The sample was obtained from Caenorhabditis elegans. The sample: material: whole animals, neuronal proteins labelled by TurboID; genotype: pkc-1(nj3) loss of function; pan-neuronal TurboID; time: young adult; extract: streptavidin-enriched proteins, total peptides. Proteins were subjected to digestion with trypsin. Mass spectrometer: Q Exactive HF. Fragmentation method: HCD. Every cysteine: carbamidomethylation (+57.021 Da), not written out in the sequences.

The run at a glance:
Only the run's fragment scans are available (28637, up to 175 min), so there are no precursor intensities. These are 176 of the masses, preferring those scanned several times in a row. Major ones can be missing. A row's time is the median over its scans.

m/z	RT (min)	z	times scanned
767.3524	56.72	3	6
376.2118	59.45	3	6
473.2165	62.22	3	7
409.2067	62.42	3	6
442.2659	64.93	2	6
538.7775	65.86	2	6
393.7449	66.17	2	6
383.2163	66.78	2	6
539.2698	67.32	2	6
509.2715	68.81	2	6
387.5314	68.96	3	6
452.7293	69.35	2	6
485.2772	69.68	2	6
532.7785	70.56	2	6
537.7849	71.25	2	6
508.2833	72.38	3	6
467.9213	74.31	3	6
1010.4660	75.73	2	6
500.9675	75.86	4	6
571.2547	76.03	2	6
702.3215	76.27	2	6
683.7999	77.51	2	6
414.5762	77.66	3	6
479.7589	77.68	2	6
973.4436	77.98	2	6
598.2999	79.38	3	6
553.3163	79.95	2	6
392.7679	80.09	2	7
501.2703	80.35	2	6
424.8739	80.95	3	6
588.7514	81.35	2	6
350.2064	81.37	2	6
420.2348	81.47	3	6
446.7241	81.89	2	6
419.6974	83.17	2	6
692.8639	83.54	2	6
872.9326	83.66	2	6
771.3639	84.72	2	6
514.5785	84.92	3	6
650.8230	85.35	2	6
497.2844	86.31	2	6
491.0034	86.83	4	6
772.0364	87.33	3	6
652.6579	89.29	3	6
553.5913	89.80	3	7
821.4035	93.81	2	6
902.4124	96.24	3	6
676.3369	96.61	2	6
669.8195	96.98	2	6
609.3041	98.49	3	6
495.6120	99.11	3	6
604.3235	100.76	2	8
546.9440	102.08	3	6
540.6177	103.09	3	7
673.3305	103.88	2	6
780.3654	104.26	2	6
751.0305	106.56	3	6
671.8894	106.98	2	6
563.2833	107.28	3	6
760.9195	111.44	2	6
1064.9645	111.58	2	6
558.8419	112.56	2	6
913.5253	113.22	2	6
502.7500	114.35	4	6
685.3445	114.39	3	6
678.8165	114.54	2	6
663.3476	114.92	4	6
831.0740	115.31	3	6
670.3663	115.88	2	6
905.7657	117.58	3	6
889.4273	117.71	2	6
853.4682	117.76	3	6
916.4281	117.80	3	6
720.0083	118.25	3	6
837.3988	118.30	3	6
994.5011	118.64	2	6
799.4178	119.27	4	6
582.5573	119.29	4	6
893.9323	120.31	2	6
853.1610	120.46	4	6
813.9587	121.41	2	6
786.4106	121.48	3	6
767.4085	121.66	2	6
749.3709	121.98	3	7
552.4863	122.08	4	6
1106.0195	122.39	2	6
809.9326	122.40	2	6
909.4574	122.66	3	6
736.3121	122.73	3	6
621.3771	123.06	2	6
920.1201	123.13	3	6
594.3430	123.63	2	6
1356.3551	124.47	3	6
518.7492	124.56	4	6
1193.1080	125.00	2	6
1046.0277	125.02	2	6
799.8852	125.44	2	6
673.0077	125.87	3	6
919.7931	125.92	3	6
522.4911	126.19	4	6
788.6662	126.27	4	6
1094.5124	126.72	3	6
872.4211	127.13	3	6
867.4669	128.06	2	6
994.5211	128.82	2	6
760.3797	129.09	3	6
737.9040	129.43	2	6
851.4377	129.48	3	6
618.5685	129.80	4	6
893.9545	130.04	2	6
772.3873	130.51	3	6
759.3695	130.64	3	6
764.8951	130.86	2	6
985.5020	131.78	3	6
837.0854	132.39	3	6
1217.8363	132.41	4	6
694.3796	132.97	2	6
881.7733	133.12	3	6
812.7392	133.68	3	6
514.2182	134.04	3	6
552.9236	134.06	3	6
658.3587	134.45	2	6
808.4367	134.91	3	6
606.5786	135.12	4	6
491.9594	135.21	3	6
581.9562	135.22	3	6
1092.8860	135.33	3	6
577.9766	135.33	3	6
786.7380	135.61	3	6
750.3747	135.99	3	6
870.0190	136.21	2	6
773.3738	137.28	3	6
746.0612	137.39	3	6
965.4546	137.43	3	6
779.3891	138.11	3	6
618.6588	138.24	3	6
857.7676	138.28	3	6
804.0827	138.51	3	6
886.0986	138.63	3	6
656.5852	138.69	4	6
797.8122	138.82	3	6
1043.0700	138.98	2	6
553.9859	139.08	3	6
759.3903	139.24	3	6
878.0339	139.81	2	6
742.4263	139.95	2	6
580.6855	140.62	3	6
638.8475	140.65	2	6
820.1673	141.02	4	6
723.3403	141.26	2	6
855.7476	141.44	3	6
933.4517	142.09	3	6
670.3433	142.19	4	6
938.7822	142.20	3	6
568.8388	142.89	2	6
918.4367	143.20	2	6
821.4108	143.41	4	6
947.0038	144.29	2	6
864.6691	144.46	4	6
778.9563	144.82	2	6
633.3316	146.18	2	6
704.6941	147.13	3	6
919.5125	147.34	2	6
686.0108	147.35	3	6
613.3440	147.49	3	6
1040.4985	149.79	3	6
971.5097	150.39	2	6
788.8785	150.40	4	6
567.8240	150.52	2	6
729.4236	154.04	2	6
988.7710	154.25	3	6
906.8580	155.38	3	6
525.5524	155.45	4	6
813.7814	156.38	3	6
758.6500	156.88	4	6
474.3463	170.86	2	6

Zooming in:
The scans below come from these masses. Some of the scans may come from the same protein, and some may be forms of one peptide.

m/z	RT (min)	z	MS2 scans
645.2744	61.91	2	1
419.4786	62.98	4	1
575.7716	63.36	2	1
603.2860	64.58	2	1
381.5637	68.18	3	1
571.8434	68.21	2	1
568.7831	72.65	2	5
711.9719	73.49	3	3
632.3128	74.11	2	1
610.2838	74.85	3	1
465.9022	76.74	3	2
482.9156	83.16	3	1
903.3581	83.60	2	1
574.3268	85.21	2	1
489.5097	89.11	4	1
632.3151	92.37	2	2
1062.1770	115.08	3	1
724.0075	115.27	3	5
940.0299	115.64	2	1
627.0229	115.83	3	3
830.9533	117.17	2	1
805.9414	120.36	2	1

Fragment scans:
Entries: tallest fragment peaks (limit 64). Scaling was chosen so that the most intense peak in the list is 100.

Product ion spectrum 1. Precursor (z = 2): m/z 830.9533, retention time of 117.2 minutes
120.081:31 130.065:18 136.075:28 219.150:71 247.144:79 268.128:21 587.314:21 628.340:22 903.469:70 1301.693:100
Call: VFIPSTIGAFGPTTPR
Estimated confidence: very likely, 90%
Source protein: L-threonine 3-dehydrogenase, mitochondrial (CELE_F08F3.4, Q22945)
Assigned peaks: y6 628.340; y9 903.469; y13 1301.693; b2 247.144; a2 219.150; Imm-F 120.081

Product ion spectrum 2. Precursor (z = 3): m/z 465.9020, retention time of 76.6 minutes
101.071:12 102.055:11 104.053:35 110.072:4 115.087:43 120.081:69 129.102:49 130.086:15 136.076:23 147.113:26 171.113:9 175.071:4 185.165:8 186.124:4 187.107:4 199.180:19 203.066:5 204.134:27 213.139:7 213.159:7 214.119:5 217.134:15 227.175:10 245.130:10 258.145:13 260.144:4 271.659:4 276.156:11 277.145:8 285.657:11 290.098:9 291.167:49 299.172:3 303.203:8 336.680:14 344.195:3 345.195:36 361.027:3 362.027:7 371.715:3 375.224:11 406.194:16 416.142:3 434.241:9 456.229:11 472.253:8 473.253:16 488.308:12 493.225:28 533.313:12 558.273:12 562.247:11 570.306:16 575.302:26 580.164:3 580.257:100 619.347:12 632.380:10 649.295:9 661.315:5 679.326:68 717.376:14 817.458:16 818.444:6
Call: MKVNPFVSSDSGK
Estimated confidence: near certain, 99%
Source protein: Large ribosomal subunit protein uL24 (rpl-26, Q19869)
Assigned peaks: y1 147.113; y2 204.134; y3 291.167; y4 406.194; y5 493.225; y6 580.257; y7 679.326; b2 260.144; b4 473.253; b5 570.306; b5++ 285.657; b6 717.376; y1-H2O 129.102; y1-NH3 130.086; y2-H2O 186.124; y2-NH3 187.107; y6-H2O 562.247; y7-H2O 661.315; b4-NH3 456.229; b5-NH3++ 277.145; internal SS 175.071; internal SD 203.066; internal VN 214.119; internal PF-CO 217.134; internal PF 245.130; internal SSD 290.098; internal PFV 344.195; Imm-M 104.053; Imm-F 120.081

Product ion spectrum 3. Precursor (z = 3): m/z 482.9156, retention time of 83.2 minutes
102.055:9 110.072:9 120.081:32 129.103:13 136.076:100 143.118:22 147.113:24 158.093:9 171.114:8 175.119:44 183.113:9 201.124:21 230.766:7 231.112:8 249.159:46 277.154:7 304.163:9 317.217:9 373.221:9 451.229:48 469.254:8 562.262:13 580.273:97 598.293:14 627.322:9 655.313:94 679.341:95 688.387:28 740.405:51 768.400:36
Call: GRPTGEGIVEFER
Estimated confidence: near certain, 99%
Source protein: RRM domain-containing protein (nono-1, B3GWA1)
Assigned peaks: y1 175.119; y2 304.163; y3 451.229; y4 580.273; y5 679.341; b5 469.254; b6 598.293; b7 655.313; b8 768.400; y1-NH3 158.093; y4-H2O 562.262; a7 627.322; a8 740.405; internal GI-CO 143.118; internal GI 171.114; Imm-E 102.055; Imm-F 120.081

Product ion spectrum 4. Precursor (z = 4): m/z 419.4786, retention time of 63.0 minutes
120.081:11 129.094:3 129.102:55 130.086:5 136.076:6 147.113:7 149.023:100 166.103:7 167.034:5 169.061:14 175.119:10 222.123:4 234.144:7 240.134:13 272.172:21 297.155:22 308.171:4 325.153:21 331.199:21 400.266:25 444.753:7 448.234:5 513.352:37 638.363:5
Call: EKANGSTVHIGIHPSK
Estimated confidence: very likely, 90%
Source protein: Large ribosomal subunit protein uL24 (rpl-26, Q19869)
Assigned peaks: y1 147.113; y2 234.144; y3 331.199; y3++ 166.103; y6 638.363; y8++ 444.753; y1-H2O 129.102; y1-NH3 130.086; b2-H2O 240.134

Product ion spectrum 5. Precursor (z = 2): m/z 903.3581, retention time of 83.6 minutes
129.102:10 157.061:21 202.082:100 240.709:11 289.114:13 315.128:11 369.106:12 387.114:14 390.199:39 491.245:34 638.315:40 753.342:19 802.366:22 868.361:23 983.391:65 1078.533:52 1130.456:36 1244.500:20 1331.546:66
Call: SNSDASNFDDDFTNEK
Estimated confidence: near certain, 99%
Source protein: Protein kinase C-like 1 (tpa-1, P34722)
Assigned peaks: y3 390.199; y4 491.245; y5 638.315; y6 753.342; y7 868.361; y8 983.391; y9 1130.456; y10 1244.500; y11 1331.546; b2 202.082; b3 289.114; y1-H2O 129.102; b4-NH3 387.114

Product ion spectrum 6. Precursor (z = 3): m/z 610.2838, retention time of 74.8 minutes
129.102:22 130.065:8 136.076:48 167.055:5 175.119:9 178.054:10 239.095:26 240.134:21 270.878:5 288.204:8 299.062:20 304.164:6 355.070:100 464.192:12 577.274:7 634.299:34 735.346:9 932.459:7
Call: EKIETDYGGTTGLCER
Estimated confidence: very likely, 90%
Source protein: Calcium-transporting ATPase (mca-3, Q95XP5)
Assigned peaks: y1 175.119; y2 304.164; y3 464.192; y4 577.274; y5 634.299; y6 735.346; b2-H2O 240.134; Imm-Y 136.076

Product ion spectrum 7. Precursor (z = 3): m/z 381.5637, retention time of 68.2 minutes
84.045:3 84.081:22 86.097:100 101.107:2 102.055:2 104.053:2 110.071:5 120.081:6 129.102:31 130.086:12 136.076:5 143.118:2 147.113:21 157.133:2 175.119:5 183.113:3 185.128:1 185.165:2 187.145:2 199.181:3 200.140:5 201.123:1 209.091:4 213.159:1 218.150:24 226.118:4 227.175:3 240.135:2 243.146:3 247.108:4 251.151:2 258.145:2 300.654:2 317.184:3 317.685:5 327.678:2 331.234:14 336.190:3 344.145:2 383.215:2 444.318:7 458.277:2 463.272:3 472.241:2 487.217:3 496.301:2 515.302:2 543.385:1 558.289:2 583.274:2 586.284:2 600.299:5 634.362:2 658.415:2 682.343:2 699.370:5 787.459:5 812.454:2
Call: LNKEDVIIAK
Estimated confidence: near certain, 99%
Source protein: Protein disulfide-isomerase (pdi-3, G5ED07)
Assigned peaks: y1 147.113; y2 218.150; y3 331.234; y4 444.318; y5 543.385; y6 658.415; y7 787.459; y8++ 458.277; y9++ 515.302; b5 600.299; b5++ 300.654; b6 699.370; b7 812.454; b8++ 463.272; y1-H2O 129.102; y1-NH3 130.086; y2-NH3 201.123; b5-NH3 583.274; b6-NH3 682.343; a2 200.140; internal IA-CO 157.133; internal IA 185.128; internal VI-CO 185.165; internal II-CO 199.181; internal VI 213.159; internal II 227.175; internal KE-H2O 240.135; internal NK 243.146; internal KE 258.145; internal EDV 344.145; internal KEDV 472.241; internal NKED 487.217; Imm-E-H2O 84.045; Imm-K-NH3 84.081; Imm-L/I 86.097; Imm-K 101.107; Imm-E 102.055

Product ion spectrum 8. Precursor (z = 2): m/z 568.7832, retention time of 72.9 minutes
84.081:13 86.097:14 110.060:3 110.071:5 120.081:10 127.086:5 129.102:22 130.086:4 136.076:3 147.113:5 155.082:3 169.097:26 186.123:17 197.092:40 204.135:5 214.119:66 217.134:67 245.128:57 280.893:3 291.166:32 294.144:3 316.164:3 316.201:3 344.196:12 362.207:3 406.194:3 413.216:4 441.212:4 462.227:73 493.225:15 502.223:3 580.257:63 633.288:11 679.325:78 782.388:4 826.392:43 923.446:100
Against scan 2, this peptide measures about 259.13 Da lighter. Shared peaks include scan 2's y1, y2, y3, y4, y5, y6 and y7. Moved by the same mass: that scan's b4 to 214.119 (b2 here).
Call: VNPFVSSDSGK
Estimated confidence: near certain, 99%
Source protein: Large ribosomal subunit protein uL24 (rpl-26, Q19869)
Assigned peaks: y1 147.113; y2 204.135; y3 291.166; y4 406.194; y5 493.225; y6 580.257; y7 679.325; y8 826.392; y9 923.446; y9++ 462.227; b2 214.119; y1-H2O 129.102; y1-NH3 130.086; b2-NH3 197.092; b3-NH3 294.144; b4-NH3 441.212; a2 186.123; internal PF-CO 217.134; internal PF 245.128; internal PFV 344.196; internal PFVSSD 633.288; Imm-K-NH3 84.081; Imm-F 120.081

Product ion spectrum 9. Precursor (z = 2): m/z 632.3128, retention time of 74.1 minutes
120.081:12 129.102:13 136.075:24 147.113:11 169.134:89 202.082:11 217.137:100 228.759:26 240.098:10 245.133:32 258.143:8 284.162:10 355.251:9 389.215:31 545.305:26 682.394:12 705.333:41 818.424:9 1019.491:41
Call: LMSNLCGVNQK
Estimated confidence: near certain, 99%
Source protein: Protein kinase C-like 1 (tpa-1, P34722)
Assigned peaks: y1 147.113; y3 389.215; y5 545.305; y6 705.333; y7 818.424; y9 1019.491; b2 245.133; y1-H2O 129.102; y2-NH3 258.143; a2 217.137; internal SN 202.082

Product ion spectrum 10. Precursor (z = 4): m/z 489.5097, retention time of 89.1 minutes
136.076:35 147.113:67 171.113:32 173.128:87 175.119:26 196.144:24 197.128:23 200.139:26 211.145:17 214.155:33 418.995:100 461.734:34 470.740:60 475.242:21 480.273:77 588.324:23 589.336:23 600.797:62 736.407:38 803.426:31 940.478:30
Call: TPLATVTAPYHTNIHYR
Estimated confidence: very likely, 90%
Source protein: Uncharacterized protein (CELE_ZK1058.9, C9IY21)
Assigned peaks: y1 175.119; y3 475.242; y4 588.324; y6 803.426; y7 940.478; y7++ 470.740; y9++ 600.797; y7-H2O++ 461.734; a2 171.113; internal PL 211.145; Imm-Y 136.076

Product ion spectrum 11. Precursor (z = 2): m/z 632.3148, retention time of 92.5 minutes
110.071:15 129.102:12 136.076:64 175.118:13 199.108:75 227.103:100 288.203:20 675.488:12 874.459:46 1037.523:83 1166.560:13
Call: PEYGASLEELR
Estimated confidence: near certain, 99%
Source protein: Calcium-transporting ATPase (mca-3, Q95XP5)
Assigned peaks: y1 175.118; y2 288.203; y8 874.459; y9 1037.523; y10 1166.560; b2 227.103; a2 199.108; Imm-Y 136.076

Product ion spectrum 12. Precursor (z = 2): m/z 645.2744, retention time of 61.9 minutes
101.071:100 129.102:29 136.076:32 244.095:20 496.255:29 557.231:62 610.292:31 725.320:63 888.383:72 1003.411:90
Call: ASQDYDNTGYR
Estimated confidence: near certain, 99%
Source protein: Protein F37C4.5 (F37C4.5, O44400)
Assigned peaks: y4 496.255; y5 610.292; y6 725.320; y7 888.383; y8 1003.411; y9-H2O++ 557.231; Imm-Q 101.071; Imm-Y 136.076

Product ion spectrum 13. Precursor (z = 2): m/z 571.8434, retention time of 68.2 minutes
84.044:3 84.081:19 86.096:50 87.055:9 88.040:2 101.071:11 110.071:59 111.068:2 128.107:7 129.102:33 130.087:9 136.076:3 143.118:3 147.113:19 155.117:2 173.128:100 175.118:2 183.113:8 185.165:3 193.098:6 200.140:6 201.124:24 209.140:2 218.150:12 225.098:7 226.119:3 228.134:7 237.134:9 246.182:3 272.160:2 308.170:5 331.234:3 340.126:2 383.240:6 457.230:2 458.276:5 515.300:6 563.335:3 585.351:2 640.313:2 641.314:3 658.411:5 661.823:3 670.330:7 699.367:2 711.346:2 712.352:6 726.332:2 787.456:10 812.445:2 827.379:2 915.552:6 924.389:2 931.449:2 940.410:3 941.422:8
Same neutral mass as scan 7, in a different charge state and at about the same time. The peaks in common include scan 7's b7, y1, y2, y3, y6, y7, y8++ and y9++.
Call: LNKEDVIIAK
Estimated confidence: near certain, 99%
Source protein: Protein disulfide-isomerase (pdi-3, G5ED07)
Assigned peaks: y1 147.113; y2 218.150; y3 331.234; y6 658.411; y7 787.456; y8 915.552; y8++ 458.276; y9++ 515.300; b2 228.134; b6 699.367; b7 812.445; y1-H2O 129.102; y1-NH3 130.087; y2-NH3 201.124; a2 200.140; parent-NH3++ 563.335; internal EDVI 457.230; Imm-E-H2O 84.044; Imm-K-NH3 84.081; Imm-L/I 86.096; Imm-N 87.055; Imm-D 88.040

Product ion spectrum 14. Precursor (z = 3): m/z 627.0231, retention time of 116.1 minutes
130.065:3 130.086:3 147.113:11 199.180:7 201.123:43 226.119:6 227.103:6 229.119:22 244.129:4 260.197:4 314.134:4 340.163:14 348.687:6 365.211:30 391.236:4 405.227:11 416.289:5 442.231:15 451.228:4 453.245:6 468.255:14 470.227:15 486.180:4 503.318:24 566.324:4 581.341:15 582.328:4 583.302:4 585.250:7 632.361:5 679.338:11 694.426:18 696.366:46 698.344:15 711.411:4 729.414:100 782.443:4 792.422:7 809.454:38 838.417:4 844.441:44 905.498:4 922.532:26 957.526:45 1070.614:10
Call: DIKPQNLLIDPESGVLK
Estimated confidence: near certain, 99%
Source protein: Glycogen synthase kinase-3 (gsk-3, Q9U2Q9)
Assigned peaks: y1 147.113; y2 260.197; y4 416.289; y5 503.318; y6 632.361; y7 729.414; y7++ 365.211; y8 844.441; y9 957.526; y10 1070.614; b2 229.119; b5 582.328; b6 696.366; b6++ 348.687; b7 809.454; b7++ 405.227; b8 922.532; y1-NH3 130.086; b6-NH3 679.338; b7-NH3 792.422; a2 201.123; internal PQ 226.119; internal PE 227.103; internal SGV 244.129; internal PES 314.134; internal PQN 340.163; internal PQNL 453.245; internal KPQN 468.255; internal PESGV 470.227

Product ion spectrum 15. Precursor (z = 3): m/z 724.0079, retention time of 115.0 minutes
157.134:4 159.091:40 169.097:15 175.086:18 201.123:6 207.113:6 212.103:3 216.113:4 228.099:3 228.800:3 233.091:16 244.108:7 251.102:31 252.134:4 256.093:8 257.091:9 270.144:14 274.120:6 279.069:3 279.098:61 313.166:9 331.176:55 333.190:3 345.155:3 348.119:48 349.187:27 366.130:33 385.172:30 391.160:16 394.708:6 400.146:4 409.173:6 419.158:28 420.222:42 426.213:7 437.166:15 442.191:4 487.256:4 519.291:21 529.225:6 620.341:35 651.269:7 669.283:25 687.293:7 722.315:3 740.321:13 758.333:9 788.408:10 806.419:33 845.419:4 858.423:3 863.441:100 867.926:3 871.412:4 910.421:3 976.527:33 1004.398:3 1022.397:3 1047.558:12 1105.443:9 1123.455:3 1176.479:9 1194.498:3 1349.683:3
Call: none found

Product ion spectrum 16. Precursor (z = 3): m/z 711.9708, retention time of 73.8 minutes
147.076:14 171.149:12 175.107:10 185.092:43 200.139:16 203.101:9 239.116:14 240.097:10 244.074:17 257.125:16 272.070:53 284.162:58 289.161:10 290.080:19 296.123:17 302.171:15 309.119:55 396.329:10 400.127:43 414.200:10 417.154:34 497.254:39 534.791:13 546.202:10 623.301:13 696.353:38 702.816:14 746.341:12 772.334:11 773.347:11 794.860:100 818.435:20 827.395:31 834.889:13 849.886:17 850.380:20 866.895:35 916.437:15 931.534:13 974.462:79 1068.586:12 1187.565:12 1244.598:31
Call: ECQQPSCGGGVFMAQHANR
Estimated confidence: near certain, 99%
Source protein: Ubiquitin-like protein 1-ribosomal protein eS31 fusion protein (rps-27A, P37165)
Assigned peaks: y2 289.161; y4 497.254; y6 696.353; y7 827.395; y7++ 414.200; y8 974.462; y11 1187.565; y12 1244.598; y13++ 702.816; y14++ 746.341; y15++ 794.860; b2 290.080; b4 546.202; y16-H2O++ 849.886; y16-NH3++ 850.380; b2-H2O 272.070; b3-H2O 400.127; internal PS 185.092; internal QQ 257.125; internal CQQ 417.154

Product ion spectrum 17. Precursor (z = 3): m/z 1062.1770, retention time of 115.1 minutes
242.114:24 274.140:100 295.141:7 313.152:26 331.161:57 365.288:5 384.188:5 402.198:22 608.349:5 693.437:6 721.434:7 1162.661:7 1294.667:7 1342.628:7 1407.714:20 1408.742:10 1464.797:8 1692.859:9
Call: LPSGRPLPTLEMDGPMGTGEVSTTSGDVAGPSA
Estimated confidence: very likely, 90%
Source protein: Glycogen synthase kinase-3 (gsk-3, Q9U2Q9)
Assigned peaks: y3 274.140; y4 331.161; y5 402.198; b6 608.349; b7 721.434; b27++ 1342.628; y4-H2O 313.152; y5-H2O 384.188; a7 693.437; internal PSG 242.114

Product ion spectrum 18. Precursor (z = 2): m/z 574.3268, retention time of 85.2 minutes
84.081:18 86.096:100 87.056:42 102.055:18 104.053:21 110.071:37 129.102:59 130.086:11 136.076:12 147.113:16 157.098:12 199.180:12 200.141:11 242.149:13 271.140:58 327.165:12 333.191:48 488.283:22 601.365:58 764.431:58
Call: VGNLYIGANVK
Estimated confidence: near certain, 99%
Source protein: DapB_N domain-containing protein (CELE_W07A12.8, G5EDC9)
Assigned peaks: y1 147.113; y5 488.283; y6 601.365; y7 764.431; b2 157.098; b3 271.140; y1-NH3 130.086; a2 129.102; internal IGA 242.149; Imm-K-NH3 84.081; Imm-L/I 86.096; Imm-N 87.056; Imm-Y 136.076

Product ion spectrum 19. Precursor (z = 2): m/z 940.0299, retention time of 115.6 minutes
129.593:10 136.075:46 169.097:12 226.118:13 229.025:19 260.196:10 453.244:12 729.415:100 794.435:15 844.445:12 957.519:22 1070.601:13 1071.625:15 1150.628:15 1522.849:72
The same neutral mass as scan 14, in a different charge state and at about the same time. Recurring here: scan 14's y2, y7, y8, y9 and y10.
Call: DIKPQNLLIDPESGVLK
Estimated confidence: very likely, 90%
Source protein: Glycogen synthase kinase-3 (gsk-3, Q9U2Q9)
Assigned peaks: y2 260.196; y7 729.415; y8 844.445; y9 957.519; y10 1070.601; y14 1522.849; b10 1150.628; internal PQ 226.118; internal PQNL 453.244

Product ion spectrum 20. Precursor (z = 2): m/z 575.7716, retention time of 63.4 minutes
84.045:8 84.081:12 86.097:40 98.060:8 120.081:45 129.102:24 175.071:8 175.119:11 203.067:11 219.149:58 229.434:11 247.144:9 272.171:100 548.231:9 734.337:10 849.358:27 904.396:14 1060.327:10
Call: FVETGETDPR
Estimated confidence: very likely, 90%
Source protein: Dynein heavy chain 1, axonemal (CELE_Y77E11A.7, U4PEX3)
Assigned peaks: y1 175.119; y2 272.171; y8 904.396; b2 247.144; a2 219.149; Imm-E-H2O 84.045; Imm-F 120.081

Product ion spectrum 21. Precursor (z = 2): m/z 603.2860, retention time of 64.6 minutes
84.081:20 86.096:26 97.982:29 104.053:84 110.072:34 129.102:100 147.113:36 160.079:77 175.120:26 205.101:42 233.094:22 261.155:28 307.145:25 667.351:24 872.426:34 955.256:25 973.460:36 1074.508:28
Call: MTTSVEHLCK
Estimated confidence: near certain, 99%
Source protein: Casein kinase I isoform alpha (kin-19, P42168)
Assigned peaks: y1 147.113; y2 307.145; y7 872.426; y8 973.460; y9 1074.508; b2 233.094; y1-H2O 129.102; a2 205.101; Imm-K-NH3 84.081; Imm-L/I 86.096; Imm-M 104.053; Imm-H 110.072

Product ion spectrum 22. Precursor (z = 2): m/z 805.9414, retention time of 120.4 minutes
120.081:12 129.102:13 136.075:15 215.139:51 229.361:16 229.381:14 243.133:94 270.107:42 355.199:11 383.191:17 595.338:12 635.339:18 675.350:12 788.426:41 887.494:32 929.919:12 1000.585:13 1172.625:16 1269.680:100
Call: ELVPGDIVLLNTGDR
Estimated confidence: near certain, 99%
Source protein: Calcium-transporting ATPase (pmr-1, G5EDU1)
Assigned peaks: y6 675.350; y7 788.426; y8 887.494; y9 1000.585; y11 1172.625; y12 1269.680; y12++ 635.339; b2 243.133; a2 215.139; internal PGD 270.107; internal PGDI 383.191

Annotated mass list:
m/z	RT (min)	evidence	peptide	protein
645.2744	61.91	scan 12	ASQDYDNTGYR	F37C4.5
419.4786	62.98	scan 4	EKANGSTVHIGIHPSK	rpl-26
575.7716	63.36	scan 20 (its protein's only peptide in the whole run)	FVETGETDPR	Dynein heavy chain 1, axonemal (U4PEX3) (rests on one peptide)
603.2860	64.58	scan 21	MTTSVEHLCK	kin-19
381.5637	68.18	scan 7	LNKEDVIIAK	pdi-3
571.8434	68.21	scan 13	LNKEDVIIAK	pdi-3
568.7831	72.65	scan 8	VNPFVSSDSGK	rpl-26
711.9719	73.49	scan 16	ECQQPSCGGGVFMAQHANR	rps-27A
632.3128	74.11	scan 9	LMSNLCGVNQK	tpa-1
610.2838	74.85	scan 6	EKIETDYGGTTGLCER	mca-3
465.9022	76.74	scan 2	MKVNPFVSSDSGK	rpl-26
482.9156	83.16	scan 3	GRPTGEGIVEFER	nono-1
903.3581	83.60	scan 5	SNSDASNFDDDFTNEK	tpa-1
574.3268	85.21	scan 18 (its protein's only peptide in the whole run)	VGNLYIGANVK	DapB_N domain-containing protein (G5EDC9) (rests on one peptide)
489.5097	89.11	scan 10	TPLATVTAPYHTNIHYR	Uncharacterized protein (C9IY21)
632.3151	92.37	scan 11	PEYGASLEELR	mca-3
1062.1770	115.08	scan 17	LPSGRPLPTLEMDGPMGTGEVSTTSGDVAGPSA	gsk-3
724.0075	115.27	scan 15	unknown	-
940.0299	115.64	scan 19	DIKPQNLLIDPESGVLK	gsk-3
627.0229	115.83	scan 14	DIKPQNLLIDPESGVLK	gsk-3
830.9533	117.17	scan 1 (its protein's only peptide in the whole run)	VFIPSTIGAFGPTTPR	L-threonine 3-dehydrogenase, mitochondrial (Q22945) (rests on one peptide)
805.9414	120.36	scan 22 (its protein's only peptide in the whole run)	ELVPGDIVLLNTGDR	pmr-1 (rests on one peptide)

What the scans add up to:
- Scans 2, 4 and 8: 3 peptides of Large ribosomal subunit protein uL24 (rpl-26, Q19869). These scans cover residues 1-13 and 87-102 of its 142 residues.
- Scans 5 and 9: 2 peptides of Protein kinase C-like 1 (tpa-1, P34722). These scans cover residues 282-292 and 657-672 of its 704 residues.
- Scans 6 and 11: 2 peptides of Calcium-transporting ATPase (mca-3, Q95XP5). These scans cover residues 2-12 and 24-39 of its 1234 residues.
- Scans 14, 17 and 19: 2 peptides of Glycogen synthase kinase-3 (gsk-3, Q9U2Q9). These scans cover residues 161-177 and 330-362 of its 362 residues.